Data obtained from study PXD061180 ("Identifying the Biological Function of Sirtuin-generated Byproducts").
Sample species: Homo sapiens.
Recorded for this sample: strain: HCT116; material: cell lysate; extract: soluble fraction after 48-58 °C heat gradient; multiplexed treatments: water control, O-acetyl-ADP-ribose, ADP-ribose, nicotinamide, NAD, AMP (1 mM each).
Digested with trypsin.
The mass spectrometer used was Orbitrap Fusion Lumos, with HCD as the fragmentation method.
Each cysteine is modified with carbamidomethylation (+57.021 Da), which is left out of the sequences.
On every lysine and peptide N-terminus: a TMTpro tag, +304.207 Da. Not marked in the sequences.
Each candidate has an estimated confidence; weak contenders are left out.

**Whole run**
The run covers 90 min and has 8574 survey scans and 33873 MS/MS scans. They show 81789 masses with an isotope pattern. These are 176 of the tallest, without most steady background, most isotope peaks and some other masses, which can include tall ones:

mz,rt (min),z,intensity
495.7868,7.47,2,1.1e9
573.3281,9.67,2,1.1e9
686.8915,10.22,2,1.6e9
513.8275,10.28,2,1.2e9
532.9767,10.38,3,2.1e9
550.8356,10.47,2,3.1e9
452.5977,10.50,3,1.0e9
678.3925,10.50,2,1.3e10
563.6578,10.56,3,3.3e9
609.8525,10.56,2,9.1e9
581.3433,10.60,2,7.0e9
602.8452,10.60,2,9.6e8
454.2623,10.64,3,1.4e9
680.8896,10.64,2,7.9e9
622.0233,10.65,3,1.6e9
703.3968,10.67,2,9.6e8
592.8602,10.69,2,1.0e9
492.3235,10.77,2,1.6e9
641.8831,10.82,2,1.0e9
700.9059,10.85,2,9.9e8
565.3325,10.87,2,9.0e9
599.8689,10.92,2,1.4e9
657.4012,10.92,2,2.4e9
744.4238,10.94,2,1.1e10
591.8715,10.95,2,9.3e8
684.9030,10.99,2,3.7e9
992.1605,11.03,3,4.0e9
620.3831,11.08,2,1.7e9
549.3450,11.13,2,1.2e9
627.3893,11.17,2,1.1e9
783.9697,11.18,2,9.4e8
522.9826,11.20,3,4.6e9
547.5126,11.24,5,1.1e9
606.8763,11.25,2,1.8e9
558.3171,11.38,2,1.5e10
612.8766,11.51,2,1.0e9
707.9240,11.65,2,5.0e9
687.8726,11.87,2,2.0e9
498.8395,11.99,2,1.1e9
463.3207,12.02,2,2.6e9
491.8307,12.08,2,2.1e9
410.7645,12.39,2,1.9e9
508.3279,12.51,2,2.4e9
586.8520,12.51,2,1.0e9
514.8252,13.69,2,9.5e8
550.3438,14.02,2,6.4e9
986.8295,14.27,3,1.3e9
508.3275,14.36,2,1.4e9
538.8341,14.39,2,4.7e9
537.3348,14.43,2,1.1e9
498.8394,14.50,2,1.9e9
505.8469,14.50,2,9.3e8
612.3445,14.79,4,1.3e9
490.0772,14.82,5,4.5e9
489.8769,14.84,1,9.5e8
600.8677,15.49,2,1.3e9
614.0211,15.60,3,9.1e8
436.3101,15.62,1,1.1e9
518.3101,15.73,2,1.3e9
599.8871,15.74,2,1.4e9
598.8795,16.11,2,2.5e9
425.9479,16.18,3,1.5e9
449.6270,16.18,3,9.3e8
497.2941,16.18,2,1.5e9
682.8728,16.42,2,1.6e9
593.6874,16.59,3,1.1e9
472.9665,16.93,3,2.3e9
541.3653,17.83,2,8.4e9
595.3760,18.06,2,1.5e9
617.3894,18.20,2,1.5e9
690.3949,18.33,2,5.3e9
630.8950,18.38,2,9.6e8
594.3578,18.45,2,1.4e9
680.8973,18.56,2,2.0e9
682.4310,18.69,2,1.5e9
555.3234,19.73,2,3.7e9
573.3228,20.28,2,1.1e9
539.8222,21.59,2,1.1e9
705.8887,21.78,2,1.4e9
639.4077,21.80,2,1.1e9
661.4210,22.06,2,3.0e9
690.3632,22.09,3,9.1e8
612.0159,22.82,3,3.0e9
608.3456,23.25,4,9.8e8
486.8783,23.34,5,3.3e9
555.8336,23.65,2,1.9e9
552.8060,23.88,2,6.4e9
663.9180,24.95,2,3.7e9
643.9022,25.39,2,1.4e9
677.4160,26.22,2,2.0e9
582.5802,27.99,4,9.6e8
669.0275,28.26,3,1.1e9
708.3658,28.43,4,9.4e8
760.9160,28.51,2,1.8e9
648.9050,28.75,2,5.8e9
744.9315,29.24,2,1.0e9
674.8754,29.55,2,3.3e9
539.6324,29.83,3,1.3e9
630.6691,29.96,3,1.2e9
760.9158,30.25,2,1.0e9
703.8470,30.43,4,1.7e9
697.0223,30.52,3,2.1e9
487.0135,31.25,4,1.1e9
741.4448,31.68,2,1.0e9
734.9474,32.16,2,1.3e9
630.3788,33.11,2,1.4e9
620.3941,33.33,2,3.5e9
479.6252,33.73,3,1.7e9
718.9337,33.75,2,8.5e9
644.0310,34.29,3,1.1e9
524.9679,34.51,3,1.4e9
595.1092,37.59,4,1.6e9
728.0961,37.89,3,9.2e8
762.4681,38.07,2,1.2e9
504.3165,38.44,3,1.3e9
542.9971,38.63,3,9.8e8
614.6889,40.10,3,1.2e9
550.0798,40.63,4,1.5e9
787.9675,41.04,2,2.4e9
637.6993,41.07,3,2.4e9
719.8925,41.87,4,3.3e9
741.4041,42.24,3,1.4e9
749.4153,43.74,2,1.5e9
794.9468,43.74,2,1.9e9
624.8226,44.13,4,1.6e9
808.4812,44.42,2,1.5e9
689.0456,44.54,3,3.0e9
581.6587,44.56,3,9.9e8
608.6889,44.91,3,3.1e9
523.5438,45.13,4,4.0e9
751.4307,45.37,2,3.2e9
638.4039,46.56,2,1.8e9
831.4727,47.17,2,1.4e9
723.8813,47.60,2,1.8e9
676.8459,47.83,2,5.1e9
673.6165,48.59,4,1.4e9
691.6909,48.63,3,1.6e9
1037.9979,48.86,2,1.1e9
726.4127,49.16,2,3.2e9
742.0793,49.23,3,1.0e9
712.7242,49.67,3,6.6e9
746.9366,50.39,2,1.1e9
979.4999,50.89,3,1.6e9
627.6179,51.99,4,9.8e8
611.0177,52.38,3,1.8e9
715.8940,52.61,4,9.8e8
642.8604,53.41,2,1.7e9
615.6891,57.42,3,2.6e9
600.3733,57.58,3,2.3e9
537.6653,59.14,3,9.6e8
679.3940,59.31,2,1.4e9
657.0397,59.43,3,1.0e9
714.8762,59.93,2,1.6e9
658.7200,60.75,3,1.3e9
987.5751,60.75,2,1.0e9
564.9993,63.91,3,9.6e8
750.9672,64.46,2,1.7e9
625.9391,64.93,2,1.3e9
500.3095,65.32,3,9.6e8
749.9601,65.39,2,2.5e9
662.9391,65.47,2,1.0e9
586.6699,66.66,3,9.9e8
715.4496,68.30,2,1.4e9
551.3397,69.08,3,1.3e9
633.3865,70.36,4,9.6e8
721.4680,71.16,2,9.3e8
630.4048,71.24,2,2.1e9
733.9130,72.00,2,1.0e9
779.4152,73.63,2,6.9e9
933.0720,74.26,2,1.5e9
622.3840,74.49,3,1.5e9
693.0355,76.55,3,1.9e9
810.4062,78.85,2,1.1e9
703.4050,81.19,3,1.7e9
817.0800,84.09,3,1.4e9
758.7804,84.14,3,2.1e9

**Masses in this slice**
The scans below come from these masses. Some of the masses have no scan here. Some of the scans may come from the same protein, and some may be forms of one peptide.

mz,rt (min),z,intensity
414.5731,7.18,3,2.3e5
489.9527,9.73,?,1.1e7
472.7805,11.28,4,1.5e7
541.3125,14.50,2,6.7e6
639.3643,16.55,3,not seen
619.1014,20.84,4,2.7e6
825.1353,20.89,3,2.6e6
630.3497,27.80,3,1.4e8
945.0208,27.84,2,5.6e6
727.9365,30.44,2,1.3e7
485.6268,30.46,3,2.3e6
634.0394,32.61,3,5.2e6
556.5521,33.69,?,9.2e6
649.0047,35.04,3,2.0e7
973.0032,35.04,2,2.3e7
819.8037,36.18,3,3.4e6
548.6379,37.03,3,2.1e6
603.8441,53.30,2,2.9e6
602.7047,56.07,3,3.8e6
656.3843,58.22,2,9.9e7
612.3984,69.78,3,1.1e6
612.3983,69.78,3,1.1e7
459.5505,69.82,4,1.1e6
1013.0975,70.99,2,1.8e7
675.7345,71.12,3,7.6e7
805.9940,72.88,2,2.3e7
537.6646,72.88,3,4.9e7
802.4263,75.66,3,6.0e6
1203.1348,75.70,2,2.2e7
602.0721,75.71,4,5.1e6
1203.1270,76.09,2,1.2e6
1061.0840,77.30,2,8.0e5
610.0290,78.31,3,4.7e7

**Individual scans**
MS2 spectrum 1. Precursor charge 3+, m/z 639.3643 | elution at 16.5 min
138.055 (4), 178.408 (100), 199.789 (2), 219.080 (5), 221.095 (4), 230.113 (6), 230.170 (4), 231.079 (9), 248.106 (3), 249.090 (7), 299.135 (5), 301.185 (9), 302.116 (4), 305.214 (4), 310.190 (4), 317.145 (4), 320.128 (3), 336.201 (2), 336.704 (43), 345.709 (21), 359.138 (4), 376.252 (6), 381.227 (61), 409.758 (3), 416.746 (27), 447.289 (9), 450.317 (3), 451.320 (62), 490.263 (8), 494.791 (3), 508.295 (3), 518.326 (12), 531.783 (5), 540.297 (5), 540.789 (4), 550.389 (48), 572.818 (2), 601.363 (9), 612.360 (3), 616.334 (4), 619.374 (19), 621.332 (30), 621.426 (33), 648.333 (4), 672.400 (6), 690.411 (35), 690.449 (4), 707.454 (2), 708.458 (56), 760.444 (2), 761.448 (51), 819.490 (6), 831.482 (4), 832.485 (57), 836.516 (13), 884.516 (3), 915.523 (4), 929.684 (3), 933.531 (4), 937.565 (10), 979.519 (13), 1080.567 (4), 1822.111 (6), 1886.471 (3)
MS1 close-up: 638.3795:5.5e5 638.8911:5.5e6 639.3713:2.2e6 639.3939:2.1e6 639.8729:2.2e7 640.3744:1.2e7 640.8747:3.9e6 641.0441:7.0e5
Peptide call: AAATAAAM(ox)TQSAVK
Confidence in the match: very strong, 99%
Source protein: Muscleblind-like protein 1 (MBNL1, Q9NR56)
Fragment assignments: 451.32 = y1 | 550.39 = y2 | 621.43 = y3 | 708.46 = y4 | 836.52 = y5 | 937.57 = y6 | 376.25 = b1 | 447.29 = b2 | 518.33 = b3 | 619.37 = b4 | 690.41 = b5 | 761.45 = b6 | 832.49 = b7 | 979.52 = b8 | 1080.57 = b9 | 690.45 = y4-H2O | 819.49 = y5-NH3 | 409.76 = y5-H2O++ | 601.36 = b4-H2O | 672.40 = b5-H2O | 915.52 = b8-CH4SO | 219.08 = internal AM(ox) | 221.10 = internal M(ox)T-CO | 230.11 = internal TQ | 231.08 = internal M(ox)T-H2O | 249.09 = internal M(ox)T | 299.14 = internal TQS-H2O | 302.12 = internal AM(ox)T-H2O | 317.15 = internal TQS | 320.13 = internal AM(ox)T | 305.21 = whole tag

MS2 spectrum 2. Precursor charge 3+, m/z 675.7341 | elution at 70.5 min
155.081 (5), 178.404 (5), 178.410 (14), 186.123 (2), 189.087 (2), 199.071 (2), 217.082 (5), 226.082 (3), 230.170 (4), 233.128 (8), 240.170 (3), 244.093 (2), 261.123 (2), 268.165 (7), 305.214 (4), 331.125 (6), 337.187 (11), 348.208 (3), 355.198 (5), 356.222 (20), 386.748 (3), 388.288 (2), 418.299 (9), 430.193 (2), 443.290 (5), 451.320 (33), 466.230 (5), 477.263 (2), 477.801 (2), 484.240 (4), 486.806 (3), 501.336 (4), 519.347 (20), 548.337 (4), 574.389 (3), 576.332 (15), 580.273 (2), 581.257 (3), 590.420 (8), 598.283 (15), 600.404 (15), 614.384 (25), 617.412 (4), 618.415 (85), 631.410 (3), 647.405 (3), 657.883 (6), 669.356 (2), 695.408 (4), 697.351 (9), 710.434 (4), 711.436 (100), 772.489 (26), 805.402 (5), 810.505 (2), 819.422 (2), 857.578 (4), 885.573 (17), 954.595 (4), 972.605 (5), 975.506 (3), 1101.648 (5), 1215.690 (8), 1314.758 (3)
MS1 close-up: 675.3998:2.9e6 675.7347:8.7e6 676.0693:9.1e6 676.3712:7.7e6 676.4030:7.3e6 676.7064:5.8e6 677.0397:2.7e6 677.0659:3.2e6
Peptide call: LTVPGLSENVPYK
Confidence in the match: very strong, 99%
Source protein: Integrin beta-4 (ITGB4, P16144)
Fragment assignments: 451.32 = y1 | 614.38 = y2 | 711.44 = y3 | 356.22 = y3++ | 810.51 = y4 | 418.30 = b1 | 519.35 = b2 | 618.42 = b3 | 772.49 = b5 | 885.57 = b6 | 972.61 = b7 | 1101.65 = b8 | 1215.69 = b9 | 1314.76 = b10 | 501.34 = b2-H2O | 600.40 = b3-H2O | 954.60 = b7-H2O | 590.42 = a3 | 857.58 = a6 | 155.08 = internal PG | 189.09 = internal SE-CO | 199.07 = internal SE-H2O | 217.08 = internal SE | 226.08 = internal EN-H2O | 233.13 = internal PY-CO | 244.09 = internal EN | 261.12 = internal PY | 268.17 = internal PGL | 331.13 = internal SEN | 355.20 = internal TVPG | 430.19 = internal SENV | 484.24 = internal PGLSE | 598.28 = internal PGLSEN | 305.21 = whole tag

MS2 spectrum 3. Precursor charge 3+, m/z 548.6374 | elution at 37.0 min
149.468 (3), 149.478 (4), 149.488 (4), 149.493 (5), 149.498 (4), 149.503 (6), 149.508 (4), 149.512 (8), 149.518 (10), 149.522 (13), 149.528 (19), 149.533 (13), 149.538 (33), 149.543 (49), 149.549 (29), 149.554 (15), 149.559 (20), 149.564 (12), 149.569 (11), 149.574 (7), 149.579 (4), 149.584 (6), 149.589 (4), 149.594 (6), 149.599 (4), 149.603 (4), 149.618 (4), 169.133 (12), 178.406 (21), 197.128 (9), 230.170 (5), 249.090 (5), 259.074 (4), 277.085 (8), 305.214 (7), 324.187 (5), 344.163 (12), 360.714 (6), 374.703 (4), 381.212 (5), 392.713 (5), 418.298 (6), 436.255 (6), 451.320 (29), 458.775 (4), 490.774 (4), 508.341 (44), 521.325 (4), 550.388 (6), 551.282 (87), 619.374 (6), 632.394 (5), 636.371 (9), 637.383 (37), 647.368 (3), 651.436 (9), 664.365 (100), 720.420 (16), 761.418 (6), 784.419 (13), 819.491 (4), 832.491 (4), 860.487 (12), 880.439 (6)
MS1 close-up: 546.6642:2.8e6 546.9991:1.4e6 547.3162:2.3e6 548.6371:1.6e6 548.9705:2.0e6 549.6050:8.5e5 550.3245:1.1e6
Peptide call: MDIPVM(ox)EGK
Confidence in the match: very strong, 99%
Source protein: Putative monooxygenase p33MONOX (KIAA1191, Q96A73)
Fragment assignments: 451.32 = y1 | 508.34 = y2 | 637.38 = y3 | 784.42 = y4 | 392.71 = y4++ | 490.77 = y6++ | 436.26 = b1 | 551.28 = b2 | 664.37 = b3 | 761.42 = b4 | 860.49 = b5 | 619.37 = y3-H2O | 720.42 = y4-CH4SO | 360.71 = y4-CH4SO++ | 819.49 = y5-CH4SO | 458.78 = y6-CH4SO++ | 636.37 = a3 | 832.49 = a5 | 169.13 = internal PV-CO | 197.13 = internal PV | 249.09 = internal M(ox)E-CO | 259.07 = internal M(ox)E-H2O | 277.09 = internal M(ox)E | 344.16 = internal PVM(ox) | 305.21 = whole tag

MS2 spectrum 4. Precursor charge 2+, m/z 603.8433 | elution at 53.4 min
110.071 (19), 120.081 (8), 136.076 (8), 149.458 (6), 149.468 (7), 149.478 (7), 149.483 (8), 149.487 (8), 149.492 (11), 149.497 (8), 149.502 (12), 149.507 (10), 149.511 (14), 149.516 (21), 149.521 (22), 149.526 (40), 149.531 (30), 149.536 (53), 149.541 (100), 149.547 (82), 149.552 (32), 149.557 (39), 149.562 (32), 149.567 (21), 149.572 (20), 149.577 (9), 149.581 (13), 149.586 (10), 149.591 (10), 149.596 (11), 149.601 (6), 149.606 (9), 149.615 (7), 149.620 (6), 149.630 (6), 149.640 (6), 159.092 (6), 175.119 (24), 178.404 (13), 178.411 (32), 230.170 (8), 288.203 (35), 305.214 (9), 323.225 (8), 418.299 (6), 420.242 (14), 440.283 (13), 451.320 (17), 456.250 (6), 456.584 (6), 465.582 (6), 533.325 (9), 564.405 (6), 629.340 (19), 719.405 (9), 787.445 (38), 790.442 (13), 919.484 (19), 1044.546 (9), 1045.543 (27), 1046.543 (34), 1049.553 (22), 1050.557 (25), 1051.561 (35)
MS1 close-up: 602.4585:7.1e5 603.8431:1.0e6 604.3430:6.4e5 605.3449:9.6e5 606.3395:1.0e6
Peptide call: DIWAELR
Confidence in the match: strong, 90%
Source protein: Carnitine O-palmitoyltransferase 2, mitochondrial (CPT2, P23786)
Fragment assignments: 175.12 = y1 | 288.20 = y2 | 787.45 = y6 | 420.24 = b1 | 533.33 = b2 | 719.41 = b3 | 790.44 = b4 | 919.48 = b5 | 159.09 = Imm-W | 305.21 = whole tag

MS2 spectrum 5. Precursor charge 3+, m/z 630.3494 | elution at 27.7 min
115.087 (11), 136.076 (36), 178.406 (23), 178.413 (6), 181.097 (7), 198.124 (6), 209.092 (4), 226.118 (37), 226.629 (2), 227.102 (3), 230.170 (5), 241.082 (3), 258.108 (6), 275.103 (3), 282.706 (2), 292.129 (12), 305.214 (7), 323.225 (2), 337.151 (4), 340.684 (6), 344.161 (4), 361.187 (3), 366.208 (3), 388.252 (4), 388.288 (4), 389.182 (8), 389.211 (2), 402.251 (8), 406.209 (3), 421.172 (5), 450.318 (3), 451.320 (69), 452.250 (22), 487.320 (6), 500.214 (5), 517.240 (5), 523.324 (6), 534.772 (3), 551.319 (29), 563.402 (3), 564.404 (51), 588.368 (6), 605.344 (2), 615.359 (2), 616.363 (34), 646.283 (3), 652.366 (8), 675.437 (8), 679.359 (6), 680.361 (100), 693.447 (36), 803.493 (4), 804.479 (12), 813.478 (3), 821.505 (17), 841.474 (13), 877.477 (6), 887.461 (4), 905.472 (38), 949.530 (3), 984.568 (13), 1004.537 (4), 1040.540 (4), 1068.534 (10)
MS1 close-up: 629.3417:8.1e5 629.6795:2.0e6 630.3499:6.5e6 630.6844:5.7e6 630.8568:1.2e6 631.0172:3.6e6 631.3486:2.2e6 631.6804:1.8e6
Peptide call: M(ox)VEPQYQELK
Confidence in the match: very strong, 99%
Source protein: Pirin (PIR, O00625)
Fragment assignments: 451.32 = y1 | 564.40 = y2 | 282.71 = y2++ | 693.45 = y3 | 821.51 = y4 | 984.57 = y5 | 605.34 = y7++ | 452.25 = b1 | 551.32 = b2 | 680.36 = b3 | 905.47 = b5 | 1068.53 = b6 | 675.44 = y3-H2O | 803.49 = y4-H2O | 804.48 = y4-NH3 | 402.25 = y4-H2O++ | 487.32 = b2-CH4SO | 616.36 = b3-CH4SO | 841.47 = b5-CH4SO | 887.46 = b5-H2O | 1004.54 = b6-CH4SO | 523.32 = a2 | 652.37 = a3 | 877.48 = a5 | 1040.54 = a6 | 198.12 = internal PQ-CO | 209.09 = internal EP-H2O | 226.12 = internal PQ | 227.10 = internal EP | 258.11 = internal QE | 292.13 = internal QY | 389.18 = internal PQY | 421.17 = internal YQE | 517.24 = internal PQYQ | 646.28 = internal PQYQE | 136.08 = Imm-Y | 305.21 = whole tag

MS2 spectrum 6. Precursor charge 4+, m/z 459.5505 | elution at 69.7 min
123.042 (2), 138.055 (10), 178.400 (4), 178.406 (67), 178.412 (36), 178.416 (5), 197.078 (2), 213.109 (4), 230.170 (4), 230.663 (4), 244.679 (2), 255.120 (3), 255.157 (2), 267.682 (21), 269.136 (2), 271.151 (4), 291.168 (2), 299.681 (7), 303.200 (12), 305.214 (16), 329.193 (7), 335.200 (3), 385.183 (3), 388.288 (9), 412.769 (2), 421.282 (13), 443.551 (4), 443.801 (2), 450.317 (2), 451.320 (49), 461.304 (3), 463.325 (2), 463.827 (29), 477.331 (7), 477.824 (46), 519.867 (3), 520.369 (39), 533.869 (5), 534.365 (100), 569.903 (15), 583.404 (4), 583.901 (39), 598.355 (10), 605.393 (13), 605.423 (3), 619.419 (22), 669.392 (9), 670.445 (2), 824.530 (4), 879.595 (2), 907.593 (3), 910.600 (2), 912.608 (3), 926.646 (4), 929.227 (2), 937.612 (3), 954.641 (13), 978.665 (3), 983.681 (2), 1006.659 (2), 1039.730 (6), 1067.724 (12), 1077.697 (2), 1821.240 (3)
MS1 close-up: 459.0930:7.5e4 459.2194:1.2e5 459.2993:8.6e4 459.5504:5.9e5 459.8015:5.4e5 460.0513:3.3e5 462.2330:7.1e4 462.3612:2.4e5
Peptide call: LRPLGLLVAM(ox)K
Confidence in the match: very strong, 99%
Source protein: CD320 antigen (CD320, Q9NPF0)
Fragment assignments: 451.32 = y1 | 598.36 = y2 | 299.68 = y2++ | 669.39 = y3 | 335.20 = y3++ | 421.28 = b5++ | 954.64 = b6 | 477.82 = b6++ | 1067.72 = b7 | 534.37 = b7++ | 583.90 = b8++ | 619.42 = b9++ | 267.68 = y2-CH4SO++ | 291.17 = y2-NH3++ | 605.39 = y3-CH4SO | 303.20 = y3-CH4SO++ | 824.53 = b5-NH3 | 412.77 = b5-NH3++ | 937.61 = b6-NH3 | 926.65 = a6 | 1039.73 = a7 | 443.55 = p-CH4SO++++ | 305.21 = whole tag | 443.80 = p-CH4SO++++ isotope

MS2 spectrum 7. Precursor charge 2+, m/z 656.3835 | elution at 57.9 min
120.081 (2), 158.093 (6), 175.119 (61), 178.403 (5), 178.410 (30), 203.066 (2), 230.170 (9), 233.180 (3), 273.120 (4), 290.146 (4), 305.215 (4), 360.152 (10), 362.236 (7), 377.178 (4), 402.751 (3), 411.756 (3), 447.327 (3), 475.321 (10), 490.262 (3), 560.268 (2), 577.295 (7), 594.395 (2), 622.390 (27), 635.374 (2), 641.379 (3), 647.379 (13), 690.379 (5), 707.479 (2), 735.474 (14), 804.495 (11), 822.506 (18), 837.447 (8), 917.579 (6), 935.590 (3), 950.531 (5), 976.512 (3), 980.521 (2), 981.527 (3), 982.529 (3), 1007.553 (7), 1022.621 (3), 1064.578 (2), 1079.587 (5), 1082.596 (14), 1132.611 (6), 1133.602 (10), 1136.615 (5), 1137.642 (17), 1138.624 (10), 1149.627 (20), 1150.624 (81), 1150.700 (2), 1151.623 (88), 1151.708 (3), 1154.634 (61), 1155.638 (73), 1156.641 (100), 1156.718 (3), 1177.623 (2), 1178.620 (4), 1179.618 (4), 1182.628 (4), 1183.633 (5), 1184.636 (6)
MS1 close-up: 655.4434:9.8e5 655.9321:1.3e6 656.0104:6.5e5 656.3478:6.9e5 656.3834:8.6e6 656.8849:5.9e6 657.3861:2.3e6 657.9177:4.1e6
Peptide call: GLFISISDR
Confidence in the match: very strong, 99%
Source protein: NAD-dependent malic enzyme, mitochondrial (ME2, P23368)
Fragment assignments: 175.12 = y1 | 290.15 = y2 | 377.18 = y3 | 490.26 = y4 | 577.30 = y5 | 690.38 = y6 | 837.45 = y7 | 950.53 = y8 | 362.24 = b1 | 475.32 = b2 | 622.39 = b3 | 735.47 = b4 | 822.51 = b5 | 935.59 = b6 | 1022.62 = b7 | 1137.64 = b8 | 158.09 = y1-NH3 | 273.12 = y2-NH3 | 360.15 = y3-NH3 | 560.27 = y5-NH3 | 804.50 = b5-H2O | 917.58 = b6-H2O | 447.33 = a2 | 594.40 = a3 | 707.48 = a4 | 647.38 = p-H2O++ | 120.08 = Imm-F | 305.22 = whole tag

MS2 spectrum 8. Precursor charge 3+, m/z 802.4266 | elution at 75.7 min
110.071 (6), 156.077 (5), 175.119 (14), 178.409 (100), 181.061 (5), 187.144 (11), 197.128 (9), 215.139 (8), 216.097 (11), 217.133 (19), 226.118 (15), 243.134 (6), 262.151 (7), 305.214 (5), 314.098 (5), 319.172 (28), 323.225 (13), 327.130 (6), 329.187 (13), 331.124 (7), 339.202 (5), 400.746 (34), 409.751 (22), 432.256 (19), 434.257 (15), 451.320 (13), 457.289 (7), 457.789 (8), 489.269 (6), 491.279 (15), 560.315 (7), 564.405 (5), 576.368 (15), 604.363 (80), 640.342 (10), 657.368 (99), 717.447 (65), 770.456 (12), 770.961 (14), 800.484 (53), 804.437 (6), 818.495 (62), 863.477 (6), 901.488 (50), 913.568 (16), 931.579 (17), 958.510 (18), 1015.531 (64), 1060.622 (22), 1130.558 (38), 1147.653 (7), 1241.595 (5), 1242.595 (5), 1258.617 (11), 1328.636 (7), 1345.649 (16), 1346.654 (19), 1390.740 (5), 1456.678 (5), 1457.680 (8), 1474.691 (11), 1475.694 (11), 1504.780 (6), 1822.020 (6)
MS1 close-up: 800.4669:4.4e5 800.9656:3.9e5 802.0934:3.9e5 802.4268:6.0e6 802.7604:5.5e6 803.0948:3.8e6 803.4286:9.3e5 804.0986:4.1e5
Peptide call: EGIITIESQDGGPFPQLGSR
Confidence in the match: very strong, 99%
Source protein: Integrin beta-4 (ITGB4, P16144)
Fragment assignments: 175.12 = y1 | 262.15 = y2 | 319.17 = y3 | 432.26 = y4 | 560.32 = y5 | 657.37 = y6 | 329.19 = y6++ | 804.44 = y7 | 901.49 = y8 | 958.51 = y9 | 1015.53 = y10 | 1130.56 = y11 | 1258.62 = y12 | 1345.65 = y13 | 1474.69 = y14 | 434.26 = b1 | 491.28 = b2 | 604.36 = b3 | 717.45 = b4 | 818.50 = b5 | 931.58 = b6 | 1060.62 = b7 | 1147.65 = b8 | 1390.74 = b10 | 1504.78 = b12 | 640.34 = y6-NH3 | 1241.60 = y12-NH3 | 1456.68 = y14-H2O | 800.48 = b5-H2O | 913.57 = b6-H2O | 576.37 = a3 | 187.14 = internal IT-CO | 197.13 = internal IT-H2O | 215.14 = internal IT | 216.10 = internal SQ | 226.12 = internal PQ | 243.13 = internal IE | 327.13 = internal DGGP | 331.12 = internal SQD | 339.20 = internal PQL | 305.21 = whole tag | 1242.60 = y12-NH3 isotope | 1346.65 = y13 isotope | 1457.68 = y14-H2O isotope | 1475.69 = y14 isotope

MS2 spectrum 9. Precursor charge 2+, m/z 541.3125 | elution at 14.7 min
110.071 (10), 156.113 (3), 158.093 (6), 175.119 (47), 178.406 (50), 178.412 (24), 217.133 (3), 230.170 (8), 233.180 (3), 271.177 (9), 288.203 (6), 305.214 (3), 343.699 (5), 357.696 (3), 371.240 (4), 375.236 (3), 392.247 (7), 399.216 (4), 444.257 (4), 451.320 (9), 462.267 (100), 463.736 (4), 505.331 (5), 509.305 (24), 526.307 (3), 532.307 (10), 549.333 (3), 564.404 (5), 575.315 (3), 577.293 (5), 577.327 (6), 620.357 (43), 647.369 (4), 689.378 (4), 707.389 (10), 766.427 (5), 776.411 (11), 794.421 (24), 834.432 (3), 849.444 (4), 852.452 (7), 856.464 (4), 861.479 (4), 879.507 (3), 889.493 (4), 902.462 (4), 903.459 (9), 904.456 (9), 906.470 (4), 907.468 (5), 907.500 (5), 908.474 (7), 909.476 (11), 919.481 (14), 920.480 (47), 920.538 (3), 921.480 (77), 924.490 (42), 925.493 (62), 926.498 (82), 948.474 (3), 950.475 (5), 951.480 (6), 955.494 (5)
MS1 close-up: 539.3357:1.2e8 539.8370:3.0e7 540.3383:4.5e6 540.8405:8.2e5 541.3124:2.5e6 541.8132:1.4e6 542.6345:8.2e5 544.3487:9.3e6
Peptide call: SVESSLR
Confidence in the match: strong, 90%
Source protein: Calcium and integrin-binding protein 1 (CIB1, Q99828)
Fragment assignments: 175.12 = y1 | 288.20 = y2 | 375.24 = y3 | 462.27 = y4 | 392.25 = b1 | 620.36 = b3 | 707.39 = b4 | 794.42 = b5 | 907.50 = b6 | 158.09 = y1-NH3 | 271.18 = y2-NH3 | 444.26 = y4-H2O | 689.38 = b4-H2O | 776.41 = b5-H2O | 889.49 = b6-H2O | 766.43 = a5 | 879.51 = a6 | 532.31 = p-H2O++ | 305.21 = whole tag

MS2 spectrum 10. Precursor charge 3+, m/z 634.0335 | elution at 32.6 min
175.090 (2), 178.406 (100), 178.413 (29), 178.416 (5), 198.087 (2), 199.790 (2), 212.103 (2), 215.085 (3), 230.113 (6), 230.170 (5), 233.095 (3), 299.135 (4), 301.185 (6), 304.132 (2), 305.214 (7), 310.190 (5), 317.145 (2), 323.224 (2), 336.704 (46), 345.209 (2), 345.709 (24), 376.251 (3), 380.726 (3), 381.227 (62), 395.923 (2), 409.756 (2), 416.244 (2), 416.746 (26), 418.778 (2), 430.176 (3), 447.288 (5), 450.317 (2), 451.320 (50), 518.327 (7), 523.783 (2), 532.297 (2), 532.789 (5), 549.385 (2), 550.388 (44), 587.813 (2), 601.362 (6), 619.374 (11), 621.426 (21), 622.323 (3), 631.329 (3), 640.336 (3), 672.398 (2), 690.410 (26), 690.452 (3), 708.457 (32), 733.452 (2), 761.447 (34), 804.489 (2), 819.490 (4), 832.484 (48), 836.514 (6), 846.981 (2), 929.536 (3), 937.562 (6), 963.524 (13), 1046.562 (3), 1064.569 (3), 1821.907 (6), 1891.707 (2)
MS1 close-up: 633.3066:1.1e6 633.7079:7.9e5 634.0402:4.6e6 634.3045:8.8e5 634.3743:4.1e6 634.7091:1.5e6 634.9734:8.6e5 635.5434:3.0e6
Against scan 1, the neutral mass is about 15.99 Da lighter. Shared peaks include that scan's b6, b7, y1, y2, y3, y4, y5 and y6. Moved by the same mass: that scan's b8 to 963.52, b9 to 1064.57.
Peptide call: AAATAAAMTQSAVK
Confidence in the match: very strong, 99%
Source protein: Muscleblind-like protein 1 (MBNL1, Q9NR56)
Fragment assignments: 451.32 = y1 | 550.39 = y2 | 621.43 = y3 | 708.46 = y4 | 836.51 = y5 | 937.56 = y6 | 376.25 = b1 | 447.29 = b2 | 518.33 = b3 | 619.37 = b4 | 690.41 = b5 | 761.45 = b6 | 832.48 = b7 | 963.52 = b8 | 1064.57 = b9 | 690.45 = y4-H2O | 819.49 = y5-NH3 | 409.76 = y5-H2O++ | 601.36 = b4-H2O | 672.40 = b5-H2O | 1046.56 = b9-H2O | 733.45 = a6 | 804.49 = a7 | 212.10 = internal TQ-H2O | 215.09 = internal MT-H2O | 230.11 = internal TQ | 233.10 = internal MT | 299.14 = internal TQS-H2O | 304.13 = internal AMT | 317.15 = internal TQS | 305.21 = whole tag

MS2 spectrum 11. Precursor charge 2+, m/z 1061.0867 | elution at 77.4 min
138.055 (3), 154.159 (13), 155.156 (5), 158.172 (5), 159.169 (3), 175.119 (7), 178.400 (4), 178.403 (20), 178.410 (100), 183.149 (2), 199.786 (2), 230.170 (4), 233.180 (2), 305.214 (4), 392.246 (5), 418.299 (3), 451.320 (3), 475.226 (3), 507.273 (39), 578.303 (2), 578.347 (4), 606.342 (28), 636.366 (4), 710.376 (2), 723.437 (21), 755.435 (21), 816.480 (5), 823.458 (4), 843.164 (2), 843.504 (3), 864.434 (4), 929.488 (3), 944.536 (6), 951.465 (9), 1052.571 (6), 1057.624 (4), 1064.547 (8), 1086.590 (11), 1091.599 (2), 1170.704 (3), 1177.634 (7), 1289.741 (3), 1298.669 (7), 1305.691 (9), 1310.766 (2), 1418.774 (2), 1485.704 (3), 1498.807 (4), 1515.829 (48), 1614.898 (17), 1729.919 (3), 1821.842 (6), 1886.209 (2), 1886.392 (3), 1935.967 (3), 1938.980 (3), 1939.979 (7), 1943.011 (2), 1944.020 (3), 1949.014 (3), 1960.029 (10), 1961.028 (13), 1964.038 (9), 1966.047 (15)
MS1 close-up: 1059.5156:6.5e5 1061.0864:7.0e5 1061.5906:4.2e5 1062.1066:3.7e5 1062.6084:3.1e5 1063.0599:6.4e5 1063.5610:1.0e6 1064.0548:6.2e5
Peptide call: SDVPIQLLSATNQFQR
Confidence in the match: very strong, 99%
Source protein: Rho guanine nucleotide exchange factor 18 (ARHGEF18, Q6ZSZ5)
Fragment assignments: 175.12 = y1 | 578.30 = y4 | 864.43 = y7 | 951.47 = y8 | 1064.55 = y9 | 1177.63 = y10 | 1305.69 = y11 | 1418.77 = y12 | 1515.83 = y13 | 1614.90 = y14 | 1729.92 = y15 | 392.25 = b1 | 507.27 = b2 | 606.34 = b3 | 816.48 = b5 | 944.54 = b6 | 1057.62 = b7 | 1170.70 = b8 | 1498.81 = y13-NH3 | 1310.77 = b10-H2O | 578.35 = a3 | 1052.57 = p-NH3++ | 305.21 = whole tag

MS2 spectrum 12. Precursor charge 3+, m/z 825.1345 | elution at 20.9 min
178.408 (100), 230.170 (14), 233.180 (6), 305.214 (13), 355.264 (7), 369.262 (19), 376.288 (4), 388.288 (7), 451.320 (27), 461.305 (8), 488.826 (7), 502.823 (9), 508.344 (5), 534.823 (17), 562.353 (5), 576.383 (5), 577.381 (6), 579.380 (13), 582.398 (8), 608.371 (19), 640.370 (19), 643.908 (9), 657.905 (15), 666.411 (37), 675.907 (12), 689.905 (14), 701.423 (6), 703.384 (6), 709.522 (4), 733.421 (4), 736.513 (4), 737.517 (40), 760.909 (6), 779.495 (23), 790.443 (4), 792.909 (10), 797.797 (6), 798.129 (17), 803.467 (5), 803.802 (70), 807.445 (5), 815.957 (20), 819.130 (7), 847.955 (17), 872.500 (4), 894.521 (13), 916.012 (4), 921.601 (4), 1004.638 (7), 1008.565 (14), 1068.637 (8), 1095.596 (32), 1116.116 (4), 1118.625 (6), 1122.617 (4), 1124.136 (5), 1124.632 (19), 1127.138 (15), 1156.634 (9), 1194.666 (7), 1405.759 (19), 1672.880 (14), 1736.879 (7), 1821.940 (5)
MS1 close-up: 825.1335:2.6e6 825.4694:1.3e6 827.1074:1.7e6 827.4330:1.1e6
Peptide call: KPSM(ox)PNVSNDLSQK
Confidence in the match: very strong, 99%
Source protein: CREB-binding protein (CREBBP, Q92793)
Fragment assignments: 451.32 = y1 | 579.38 = y2 | 666.41 = y3 | 779.50 = y4 | 894.52 = y5 | 1008.57 = y6 | 1095.60 = y7 | 1194.67 = y8 | 1405.76 = y10 | 703.38 = y10++ | 1736.88 = y13 | 737.52 = b1 | 369.26 = b1++ | 921.60 = b3 | 461.31 = b3++ | 1068.64 = b4 | 534.82 = b4++ | 640.37 = b6++ | 689.91 = b7++ | 733.42 = b8++ | 790.44 = b9++ | 847.96 = b10++ | 562.35 = y2-NH3 | 1672.88 = y13-CH4SO | 1004.64 = b4-CH4SO | 709.52 = a1 | 803.80 = p-CH4SO+++ | 819.13 = p-H2O+++ | 305.21 = whole tag

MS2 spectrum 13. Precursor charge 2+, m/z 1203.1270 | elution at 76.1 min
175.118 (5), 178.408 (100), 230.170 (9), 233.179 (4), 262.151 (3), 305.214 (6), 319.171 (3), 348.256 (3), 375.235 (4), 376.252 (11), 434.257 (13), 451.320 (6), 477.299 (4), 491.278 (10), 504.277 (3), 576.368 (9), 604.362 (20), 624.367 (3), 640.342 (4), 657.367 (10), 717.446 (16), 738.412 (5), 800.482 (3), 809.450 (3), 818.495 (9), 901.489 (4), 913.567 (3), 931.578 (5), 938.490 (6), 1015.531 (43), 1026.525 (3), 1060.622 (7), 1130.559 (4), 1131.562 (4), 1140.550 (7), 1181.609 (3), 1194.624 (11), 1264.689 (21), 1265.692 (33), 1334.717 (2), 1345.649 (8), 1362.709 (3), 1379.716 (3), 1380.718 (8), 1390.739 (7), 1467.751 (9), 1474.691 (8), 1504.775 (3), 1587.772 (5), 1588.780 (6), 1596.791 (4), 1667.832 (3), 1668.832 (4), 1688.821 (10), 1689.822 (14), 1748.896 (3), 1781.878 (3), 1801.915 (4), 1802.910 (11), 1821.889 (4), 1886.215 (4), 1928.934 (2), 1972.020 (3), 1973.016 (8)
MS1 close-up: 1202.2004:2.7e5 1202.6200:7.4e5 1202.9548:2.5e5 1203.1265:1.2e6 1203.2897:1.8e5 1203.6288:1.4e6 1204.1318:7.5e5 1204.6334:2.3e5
The same neutral mass as scan 8, at another charge and at about the same time. The peaks in common include scan 8's y2, y3, y6, y8, y10, y11, y13 and y14.
Peptide call: EGIITIESQDGGPFPQLGSR
Confidence in the match: strong, 90%
Source protein: Integrin beta-4 (ITGB4, P16144)
Fragment assignments: 175.12 = y1 | 262.15 = y2 | 319.17 = y3 | 657.37 = y6 | 901.49 = y8 | 1015.53 = y10 | 1130.56 = y11 | 1345.65 = y13 | 1474.69 = y14 | 1587.77 = y15 | 1688.82 = y16 | 1801.92 = y17 | 1972.02 = y19 | 434.26 = b1 | 491.28 = b2 | 604.36 = b3 | 717.45 = b4 | 818.50 = b5 | 931.58 = b6 | 1060.62 = b7 | 1390.74 = b10 | 1504.78 = b12 | 1748.90 = b14 | 640.34 = y6-NH3 | 800.48 = b5-H2O | 913.57 = b6-H2O | 576.37 = a3 | 1194.62 = p-NH3++ | 305.21 = whole tag | 1131.56 = y11 isotope | 1588.78 = y15 isotope | 1689.82 = y16 isotope

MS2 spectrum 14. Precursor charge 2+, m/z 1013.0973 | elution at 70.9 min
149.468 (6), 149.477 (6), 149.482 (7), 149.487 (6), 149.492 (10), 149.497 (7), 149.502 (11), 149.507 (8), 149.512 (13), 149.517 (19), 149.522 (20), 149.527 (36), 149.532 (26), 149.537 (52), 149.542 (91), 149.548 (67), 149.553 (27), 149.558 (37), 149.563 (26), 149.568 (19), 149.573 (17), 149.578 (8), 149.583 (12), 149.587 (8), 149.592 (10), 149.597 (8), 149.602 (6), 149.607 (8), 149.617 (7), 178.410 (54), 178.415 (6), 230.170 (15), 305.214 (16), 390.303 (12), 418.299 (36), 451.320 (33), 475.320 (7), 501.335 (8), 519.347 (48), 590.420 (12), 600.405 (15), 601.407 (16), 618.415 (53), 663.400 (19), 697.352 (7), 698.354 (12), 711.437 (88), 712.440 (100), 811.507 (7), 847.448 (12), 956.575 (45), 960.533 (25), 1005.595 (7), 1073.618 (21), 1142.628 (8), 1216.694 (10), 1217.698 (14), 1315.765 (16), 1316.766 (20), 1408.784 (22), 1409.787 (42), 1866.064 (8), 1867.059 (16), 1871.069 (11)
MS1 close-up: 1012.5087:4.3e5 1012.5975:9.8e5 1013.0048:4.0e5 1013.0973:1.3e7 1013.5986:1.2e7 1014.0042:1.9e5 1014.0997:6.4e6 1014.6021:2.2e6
The same neutral mass as scan 2, at another charge and at about the same time. The peaks in common include that scan's b1, b2, b3, y1 and y3.
Peptide call: LTVPGLSENVPYK
Confidence in the match: strong, 90%
Source protein: Integrin beta-4 (ITGB4, P16144)
Fragment assignments: 451.32 = y1 | 711.44 = y3 | 418.30 = b1 | 519.35 = b2 | 618.42 = b3 | 501.34 = b2-H2O | 600.41 = b3-H2O | 390.30 = a1 | 590.42 = a3 | 305.21 = whole tag

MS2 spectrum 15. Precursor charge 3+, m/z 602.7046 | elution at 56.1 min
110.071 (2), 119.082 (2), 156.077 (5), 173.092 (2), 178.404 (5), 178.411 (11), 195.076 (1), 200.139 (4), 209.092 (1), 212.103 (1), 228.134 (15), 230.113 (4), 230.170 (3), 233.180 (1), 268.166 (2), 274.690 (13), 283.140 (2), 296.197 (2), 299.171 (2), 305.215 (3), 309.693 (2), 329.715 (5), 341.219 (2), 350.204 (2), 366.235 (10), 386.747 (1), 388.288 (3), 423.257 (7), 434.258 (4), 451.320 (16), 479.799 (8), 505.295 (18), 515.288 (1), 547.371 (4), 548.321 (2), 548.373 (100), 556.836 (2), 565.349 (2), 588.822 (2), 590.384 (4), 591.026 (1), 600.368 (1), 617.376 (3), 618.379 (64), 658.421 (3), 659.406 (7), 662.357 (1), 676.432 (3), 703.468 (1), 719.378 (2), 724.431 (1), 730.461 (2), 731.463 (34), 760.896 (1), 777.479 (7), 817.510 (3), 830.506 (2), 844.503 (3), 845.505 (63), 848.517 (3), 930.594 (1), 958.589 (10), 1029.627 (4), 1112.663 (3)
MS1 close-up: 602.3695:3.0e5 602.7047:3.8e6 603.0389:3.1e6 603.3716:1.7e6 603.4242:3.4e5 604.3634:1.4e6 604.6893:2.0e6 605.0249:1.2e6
Peptide call: EAIINLATQPK
Confidence in the match: very strong, 99%
Source protein: Integrin beta-4 (ITGB4, P16144)
Fragment assignments: 451.32 = y1 | 548.37 = y2 | 274.69 = y2++ | 676.43 = y3 | 777.48 = y4 | 848.52 = y5 | 434.26 = b1 | 505.30 = b2 | 618.38 = b3 | 731.46 = b4 | 845.51 = b5 | 958.59 = b6 | 1029.63 = b7 | 658.42 = y3-H2O | 659.41 = y3-NH3 | 830.51 = y5-H2O | 600.37 = b3-H2O | 1112.66 = b8-H2O | 590.38 = a3 | 703.47 = a4 | 817.51 = a5 | 930.59 = a6 | 173.09 = internal AT | 200.14 = internal IN-CO | 212.10 = internal TQ-H2O | 228.13 = internal IN | 230.11 = internal TQ | 299.17 = internal NLA | 341.22 = internal IIN | 305.22 = whole tag

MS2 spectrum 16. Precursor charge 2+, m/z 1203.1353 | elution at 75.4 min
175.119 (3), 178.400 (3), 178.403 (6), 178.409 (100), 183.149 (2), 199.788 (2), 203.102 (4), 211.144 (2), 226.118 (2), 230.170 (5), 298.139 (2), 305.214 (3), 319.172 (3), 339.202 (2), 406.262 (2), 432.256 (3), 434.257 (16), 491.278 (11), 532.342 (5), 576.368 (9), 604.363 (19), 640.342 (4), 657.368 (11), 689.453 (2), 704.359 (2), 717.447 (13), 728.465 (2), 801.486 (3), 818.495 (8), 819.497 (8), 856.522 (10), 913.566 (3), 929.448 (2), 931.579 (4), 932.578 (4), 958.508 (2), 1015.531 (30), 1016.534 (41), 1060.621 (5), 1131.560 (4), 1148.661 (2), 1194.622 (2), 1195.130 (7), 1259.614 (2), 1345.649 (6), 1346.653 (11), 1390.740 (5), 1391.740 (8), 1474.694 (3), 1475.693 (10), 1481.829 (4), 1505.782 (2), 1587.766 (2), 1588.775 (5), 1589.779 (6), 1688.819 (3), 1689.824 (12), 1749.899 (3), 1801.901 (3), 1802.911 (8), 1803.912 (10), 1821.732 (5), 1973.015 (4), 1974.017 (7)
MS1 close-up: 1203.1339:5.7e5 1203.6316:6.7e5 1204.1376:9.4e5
Same neutral mass as scan 8, in a different charge state and at about the same time. Recurring here: scan 8's y1, y3, y4, y6, y9, y10, y13 and y14.
Peptide call: EGIITIESQDGGPFPQLGSR
Confidence in the match: very strong, 99%
Source protein: Integrin beta-4 (ITGB4, P16144)
Fragment assignments: 175.12 = y1 | 319.17 = y3 | 432.26 = y4 | 657.37 = y6 | 958.51 = y9 | 1015.53 = y10 | 1345.65 = y13 | 1474.69 = y14 | 1587.77 = y15 | 1688.82 = y16 | 1801.90 = y17 | 434.26 = b1 | 491.28 = b2 | 604.36 = b3 | 717.45 = b4 | 818.50 = b5 | 931.58 = b6 | 1060.62 = b7 | 1390.74 = b10 | 1974.02 = b16 | 640.34 = y6-NH3 | 913.57 = b6-H2O | 406.26 = a1 | 576.37 = a3 | 689.45 = a4 | 1194.62 = p-NH3++ | 339.20 = internal PQL | 305.21 = whole tag | 819.50 = b5 isotope | 932.58 = b6 isotope | 1391.74 = b10 isotope

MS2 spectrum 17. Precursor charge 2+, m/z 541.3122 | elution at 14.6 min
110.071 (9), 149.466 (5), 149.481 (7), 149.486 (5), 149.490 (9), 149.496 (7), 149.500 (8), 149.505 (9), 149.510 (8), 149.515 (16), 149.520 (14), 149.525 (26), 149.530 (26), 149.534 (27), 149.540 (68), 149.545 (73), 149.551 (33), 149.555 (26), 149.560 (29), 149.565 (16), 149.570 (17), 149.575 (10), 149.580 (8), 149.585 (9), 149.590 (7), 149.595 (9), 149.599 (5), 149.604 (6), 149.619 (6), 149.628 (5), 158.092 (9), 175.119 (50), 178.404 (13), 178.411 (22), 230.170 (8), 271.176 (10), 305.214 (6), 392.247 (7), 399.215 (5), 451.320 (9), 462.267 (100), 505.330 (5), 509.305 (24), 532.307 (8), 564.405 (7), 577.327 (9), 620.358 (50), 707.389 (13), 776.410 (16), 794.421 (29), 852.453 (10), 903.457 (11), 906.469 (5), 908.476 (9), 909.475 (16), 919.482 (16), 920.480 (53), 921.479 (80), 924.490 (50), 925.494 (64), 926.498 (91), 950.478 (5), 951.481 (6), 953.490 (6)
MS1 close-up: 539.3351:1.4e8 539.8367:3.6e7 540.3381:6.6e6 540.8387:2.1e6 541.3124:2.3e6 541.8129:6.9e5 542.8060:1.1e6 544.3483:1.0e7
Same precursor as scan 9 and at about the same time. The peaks in common include scan 9's b1, b3, b4, b5, y1 and y4.
Peptide call: SVESSLR
Confidence in the match: strong, 90%
Source protein: Calcium and integrin-binding protein 1 (CIB1, Q99828)
Fragment assignments: 175.12 = y1 | 462.27 = y4 | 392.25 = b1 | 620.36 = b3 | 707.39 = b4 | 794.42 = b5 | 158.09 = y1-NH3 | 271.18 = y2-NH3 | 776.41 = b5-H2O | 532.31 = p-H2O++ | 305.21 = whole tag

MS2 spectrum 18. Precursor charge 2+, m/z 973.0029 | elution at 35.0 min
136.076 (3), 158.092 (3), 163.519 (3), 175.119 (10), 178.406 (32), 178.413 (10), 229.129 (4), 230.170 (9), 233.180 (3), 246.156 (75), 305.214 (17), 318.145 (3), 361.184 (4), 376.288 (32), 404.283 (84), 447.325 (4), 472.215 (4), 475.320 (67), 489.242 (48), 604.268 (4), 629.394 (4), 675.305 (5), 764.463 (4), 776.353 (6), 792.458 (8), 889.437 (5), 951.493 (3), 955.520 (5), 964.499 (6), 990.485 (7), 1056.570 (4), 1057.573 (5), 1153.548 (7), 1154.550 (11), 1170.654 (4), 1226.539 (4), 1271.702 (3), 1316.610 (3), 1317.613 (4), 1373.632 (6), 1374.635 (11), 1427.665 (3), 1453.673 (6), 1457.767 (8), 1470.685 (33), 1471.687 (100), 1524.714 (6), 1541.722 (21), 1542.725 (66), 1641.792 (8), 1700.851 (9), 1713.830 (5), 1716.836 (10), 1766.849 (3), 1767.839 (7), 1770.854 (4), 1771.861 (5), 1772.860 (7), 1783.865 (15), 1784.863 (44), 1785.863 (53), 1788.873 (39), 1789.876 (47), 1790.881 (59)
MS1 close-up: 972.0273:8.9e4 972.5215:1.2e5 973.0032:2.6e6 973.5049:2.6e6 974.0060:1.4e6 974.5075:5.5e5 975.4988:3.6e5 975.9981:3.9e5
Peptide call: VAPGYYTLTADQDAR
Confidence in the match: very strong, 99%
Source protein: Integrin beta-4 (ITGB4, P16144)
Fragment assignments: 175.12 = y1 | 246.16 = y2 | 361.18 = y3 | 489.24 = y4 | 604.27 = y5 | 675.31 = y6 | 776.35 = y7 | 889.44 = y8 | 990.49 = y9 | 1153.55 = y10 | 1316.61 = y11 | 1373.63 = y12 | 1470.69 = y13 | 1541.72 = y14 | 404.28 = b1 | 475.32 = b2 | 629.39 = b4 | 792.46 = b5 | 955.52 = b6 | 1056.57 = b7 | 158.09 = y1-NH3 | 229.13 = y2-NH3 | 472.22 = y4-NH3 | 376.29 = a1 | 447.33 = a2 | 764.46 = a5 | 318.15 = internal PGY | 136.08 = Imm-Y | 305.21 = whole tag | 1057.57 = b7 isotope | 1154.55 = y10 isotope | 1317.61 = y11 isotope

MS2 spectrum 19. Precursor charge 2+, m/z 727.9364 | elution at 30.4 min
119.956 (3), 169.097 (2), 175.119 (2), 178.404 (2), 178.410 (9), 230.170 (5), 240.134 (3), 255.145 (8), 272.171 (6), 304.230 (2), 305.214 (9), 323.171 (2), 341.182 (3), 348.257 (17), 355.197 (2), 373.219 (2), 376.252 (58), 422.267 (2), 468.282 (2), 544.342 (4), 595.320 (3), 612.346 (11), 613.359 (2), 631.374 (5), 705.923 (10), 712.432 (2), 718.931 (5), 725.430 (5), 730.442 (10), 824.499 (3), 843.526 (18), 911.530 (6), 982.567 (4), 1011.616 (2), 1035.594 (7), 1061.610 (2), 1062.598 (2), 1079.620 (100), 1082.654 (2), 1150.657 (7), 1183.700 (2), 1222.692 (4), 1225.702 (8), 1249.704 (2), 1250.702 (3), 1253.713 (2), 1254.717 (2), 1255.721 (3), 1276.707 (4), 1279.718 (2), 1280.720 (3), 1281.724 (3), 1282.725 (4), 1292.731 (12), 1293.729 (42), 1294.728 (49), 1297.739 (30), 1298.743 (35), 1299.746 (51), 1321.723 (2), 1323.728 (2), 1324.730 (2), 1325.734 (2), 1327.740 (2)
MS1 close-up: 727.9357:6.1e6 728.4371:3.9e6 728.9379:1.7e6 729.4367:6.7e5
Peptide call: APASVLPAATPR
Confidence in the match: very strong, 99%
Source protein: cAMP-dependent protein kinase type II-alpha regulatory subunit (PRKAR2A, P13861)
Fragment assignments: 175.12 = y1 | 272.17 = y2 | 373.22 = y3 | 612.35 = y6 | 725.43 = y7 | 824.50 = y8 | 911.53 = y9 | 982.57 = y10 | 1079.62 = y11 | 376.25 = b1 | 544.34 = b3 | 631.37 = b4 | 730.44 = b5 | 843.53 = b6 | 1011.62 = b8 | 1082.65 = b9 | 1183.70 = b10 | 255.15 = y2-NH3 | 595.32 = y6-NH3 | 1061.61 = y11-H2O | 1062.60 = y11-NH3 | 613.36 = b4-H2O | 712.43 = b5-H2O | 348.26 = a1 | 718.93 = p-H2O++ | 169.10 = internal PA | 240.13 = internal PAA | 341.18 = internal PAAT | 355.20 = internal PASV | 468.28 = internal PASVL | 305.21 = whole tag

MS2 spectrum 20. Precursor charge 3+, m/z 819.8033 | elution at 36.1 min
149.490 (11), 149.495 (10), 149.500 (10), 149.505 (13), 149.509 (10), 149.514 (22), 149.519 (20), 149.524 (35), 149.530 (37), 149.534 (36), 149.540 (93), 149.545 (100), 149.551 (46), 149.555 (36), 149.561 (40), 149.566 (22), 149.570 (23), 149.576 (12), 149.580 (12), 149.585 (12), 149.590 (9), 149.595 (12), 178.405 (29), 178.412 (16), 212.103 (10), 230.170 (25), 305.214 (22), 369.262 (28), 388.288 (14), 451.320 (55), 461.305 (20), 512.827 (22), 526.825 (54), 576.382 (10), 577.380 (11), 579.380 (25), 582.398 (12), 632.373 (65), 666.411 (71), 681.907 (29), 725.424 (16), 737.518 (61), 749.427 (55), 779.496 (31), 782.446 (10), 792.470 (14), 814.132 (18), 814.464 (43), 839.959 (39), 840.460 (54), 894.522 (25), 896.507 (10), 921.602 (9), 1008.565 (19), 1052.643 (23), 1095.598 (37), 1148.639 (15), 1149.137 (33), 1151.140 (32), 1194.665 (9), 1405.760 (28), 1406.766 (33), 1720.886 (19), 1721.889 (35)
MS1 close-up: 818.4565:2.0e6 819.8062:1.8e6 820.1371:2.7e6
Relative to scan 12, this peptide measures about 15.99 Da lighter. Recurring here: that scan's y2, y3, y4, y5, y6, y7, y8 and y10. Moved by the same mass, divided by the ion's charge: scan 12's b4 to 1052.64, b4++ to 526.83, b6++ to 632.37, b7++ to 681.91, b8++ to 725.42.
Peptide call: KPSMPNVSNDLSQK
Confidence in the match: very strong, 99%
Source protein: CREB-binding protein (CREBBP, Q92793)
Fragment assignments: 451.32 = y1 | 579.38 = y2 | 666.41 = y3 | 779.50 = y4 | 894.52 = y5 | 1008.57 = y6 | 1095.60 = y7 | 1194.67 = y8 | 1405.76 = y10 | 1720.89 = y13 | 737.52 = b1 | 369.26 = b1++ | 921.60 = b3 | 461.31 = b3++ | 1052.64 = b4 | 526.83 = b4++ | 632.37 = b6++ | 681.91 = b7++ | 725.42 = b8++ | 782.45 = b9++ | 839.96 = b10++ | 896.51 = b11++ | 814.13 = p-NH3+++ | 305.21 = whole tag | 814.46 = p-NH3+++ isotope | 840.46 = b10++ isotope | 1406.77 = y10 isotope | 1721.89 = y13 isotope

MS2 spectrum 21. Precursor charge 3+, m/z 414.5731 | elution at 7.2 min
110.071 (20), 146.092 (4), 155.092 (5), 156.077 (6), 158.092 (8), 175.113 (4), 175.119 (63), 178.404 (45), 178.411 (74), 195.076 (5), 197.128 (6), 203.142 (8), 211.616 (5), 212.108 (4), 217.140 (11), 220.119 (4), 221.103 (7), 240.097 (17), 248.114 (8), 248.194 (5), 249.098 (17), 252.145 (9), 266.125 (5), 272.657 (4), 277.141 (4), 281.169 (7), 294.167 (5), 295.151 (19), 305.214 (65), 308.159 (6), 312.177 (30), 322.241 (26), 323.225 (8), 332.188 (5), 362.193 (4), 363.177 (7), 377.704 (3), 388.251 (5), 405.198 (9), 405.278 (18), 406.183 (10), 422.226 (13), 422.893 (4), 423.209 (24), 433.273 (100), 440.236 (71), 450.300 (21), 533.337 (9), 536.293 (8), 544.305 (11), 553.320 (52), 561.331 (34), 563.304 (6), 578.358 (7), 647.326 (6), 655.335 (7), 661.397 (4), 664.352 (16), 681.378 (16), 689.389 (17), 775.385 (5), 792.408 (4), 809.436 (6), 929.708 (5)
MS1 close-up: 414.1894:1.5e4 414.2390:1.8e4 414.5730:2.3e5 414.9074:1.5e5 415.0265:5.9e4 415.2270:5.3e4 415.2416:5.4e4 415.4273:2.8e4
Peptide call: QQQIQHR
Confidence in the match: strong, 90%
Competing matches: QQQLQHR (very weak, 10%)
Source protein: CREB-binding protein (CREBBP, Q92793) (or a close relative)
Fragment assignments for the leading candidate: 175.12 = y1 | 312.18 = y2 | 440.24 = y3 | 553.32 = y4 | 681.38 = y5 | 809.44 = y6 | 433.27 = b1 | 561.33 = b2 | 689.39 = b3 | 158.09 = y1-NH3 | 294.17 = y2-H2O | 295.15 = y2-NH3 | 422.23 = y3-H2O | 423.21 = y3-NH3 | 212.11 = y3-NH3++ | 536.29 = y4-NH3 | 664.35 = y5-NH3 | 792.41 = y6-NH3 | 544.31 = b2-NH3 | 405.28 = a1 | 533.34 = a2 | 661.40 = a3 | 266.13 = internal QH | 110.07 = Imm-H | 305.21 = whole tag

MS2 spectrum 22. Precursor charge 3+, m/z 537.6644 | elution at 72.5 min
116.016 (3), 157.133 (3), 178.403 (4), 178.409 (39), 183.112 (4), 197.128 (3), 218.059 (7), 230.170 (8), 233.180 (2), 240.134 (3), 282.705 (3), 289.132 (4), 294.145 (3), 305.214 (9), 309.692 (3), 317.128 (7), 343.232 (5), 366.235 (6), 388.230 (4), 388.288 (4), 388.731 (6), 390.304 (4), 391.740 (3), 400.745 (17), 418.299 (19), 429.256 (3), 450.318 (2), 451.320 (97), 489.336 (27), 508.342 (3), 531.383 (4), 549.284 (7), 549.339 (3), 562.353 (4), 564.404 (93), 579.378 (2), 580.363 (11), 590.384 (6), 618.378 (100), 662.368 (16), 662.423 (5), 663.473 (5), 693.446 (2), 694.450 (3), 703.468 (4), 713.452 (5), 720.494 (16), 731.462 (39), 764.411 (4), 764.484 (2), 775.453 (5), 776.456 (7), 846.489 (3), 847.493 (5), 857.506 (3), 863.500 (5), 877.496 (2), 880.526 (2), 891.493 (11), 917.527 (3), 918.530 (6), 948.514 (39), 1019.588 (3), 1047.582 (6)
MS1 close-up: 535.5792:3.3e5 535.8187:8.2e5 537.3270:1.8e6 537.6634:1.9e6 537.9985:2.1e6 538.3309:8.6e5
Peptide call: LAELCGVLK
Confidence in the match: very strong, 99%
Source protein: Importin-4 (IPO4, Q8TEX9)
Fragment assignments: 451.32 = y1 | 564.40 = y2 | 282.71 = y2++ | 663.47 = y3 | 720.49 = y4 | 880.53 = y5 | 418.30 = b1 | 489.34 = b2 | 618.38 = b3 | 731.46 = b4 | 891.49 = b5 | 948.51 = b6 | 1047.58 = b7 | 703.47 = y4-NH3 | 863.50 = y5-NH3 | 713.45 = b4-H2O | 390.30 = a1 | 590.38 = a3 | 1019.59 = a7 | 218.06 = internal CG | 317.13 = internal CGV | 305.21 = whole tag

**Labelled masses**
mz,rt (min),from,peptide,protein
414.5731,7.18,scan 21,QQQIQHR,CREBBP (or a close relative)
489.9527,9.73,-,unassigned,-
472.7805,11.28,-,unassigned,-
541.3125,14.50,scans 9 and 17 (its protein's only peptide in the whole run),SVESSLR,CIB1 (rests on one peptide)
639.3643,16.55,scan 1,AAATAAAM(ox)TQSAVK,MBNL1
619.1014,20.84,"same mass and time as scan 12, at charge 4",KPSM(ox)PNVSNDLSQK,CREBBP
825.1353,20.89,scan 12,KPSM(ox)PNVSNDLSQK,CREBBP
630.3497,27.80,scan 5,M(ox)VEPQYQELK,PIR
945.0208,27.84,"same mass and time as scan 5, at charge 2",M(ox)VEPQYQELK,PIR
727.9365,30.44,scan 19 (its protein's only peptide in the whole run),APASVLPAATPR,PRKAR2A (rests on one peptide)
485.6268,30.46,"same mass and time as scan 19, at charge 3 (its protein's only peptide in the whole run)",APASVLPAATPR,PRKAR2A (rests on one peptide)
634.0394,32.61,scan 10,AAATAAAMTQSAVK,MBNL1
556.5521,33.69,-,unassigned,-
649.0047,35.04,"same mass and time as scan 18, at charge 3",VAPGYYTLTADQDAR,ITGB4
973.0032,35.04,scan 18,VAPGYYTLTADQDAR,ITGB4
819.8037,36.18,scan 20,KPSMPNVSNDLSQK,CREBBP
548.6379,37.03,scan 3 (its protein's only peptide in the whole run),MDIPVM(ox)EGK,KIAA1191 (rests on one peptide)
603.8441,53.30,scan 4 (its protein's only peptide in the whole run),DIWAELR,CPT2 (rests on one peptide)
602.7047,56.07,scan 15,EAIINLATQPK,ITGB4
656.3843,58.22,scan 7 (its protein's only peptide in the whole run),GLFISISDR,ME2 (rests on one peptide)
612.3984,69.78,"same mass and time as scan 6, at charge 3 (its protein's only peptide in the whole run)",LRPLGLLVAM(ox)K,CD320 (rests on one peptide)
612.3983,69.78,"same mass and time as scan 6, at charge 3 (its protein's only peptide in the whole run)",LRPLGLLVAM(ox)K,CD320 (rests on one peptide)
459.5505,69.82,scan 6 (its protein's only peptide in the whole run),LRPLGLLVAM(ox)K,CD320 (rests on one peptide)
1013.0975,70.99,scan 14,LTVPGLSENVPYK,ITGB4
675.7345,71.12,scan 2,LTVPGLSENVPYK,ITGB4
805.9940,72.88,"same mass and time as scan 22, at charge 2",LAELCGVLK,IPO4
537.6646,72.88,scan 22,LAELCGVLK,IPO4
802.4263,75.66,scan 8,EGIITIESQDGGPFPQLGSR,ITGB4
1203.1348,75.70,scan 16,EGIITIESQDGGPFPQLGSR,ITGB4
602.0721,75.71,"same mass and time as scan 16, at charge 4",EGIITIESQDGGPFPQLGSR,ITGB4
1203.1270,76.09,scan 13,EGIITIESQDGGPFPQLGSR,ITGB4
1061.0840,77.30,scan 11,SDVPIQLLSATNQFQR,ARHGEF18
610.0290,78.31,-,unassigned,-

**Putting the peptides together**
- Scans 2, 8, 13, 14, 15, 16 and 18: 4 peptides of Integrin beta-4 (ITGB4, P16144). These scans cover residues 916-930, 1311-1321, 1701-1713 and 1729-1748 of its 1822 residues.
- Scans 12, 20 and 21: 2 peptides of CREB-binding protein (CREBBP, Q92793). These scans cover residues 1607-1620 and 1852-1858 of its 2442 residues. 1 of the peptides could also come from a close relative.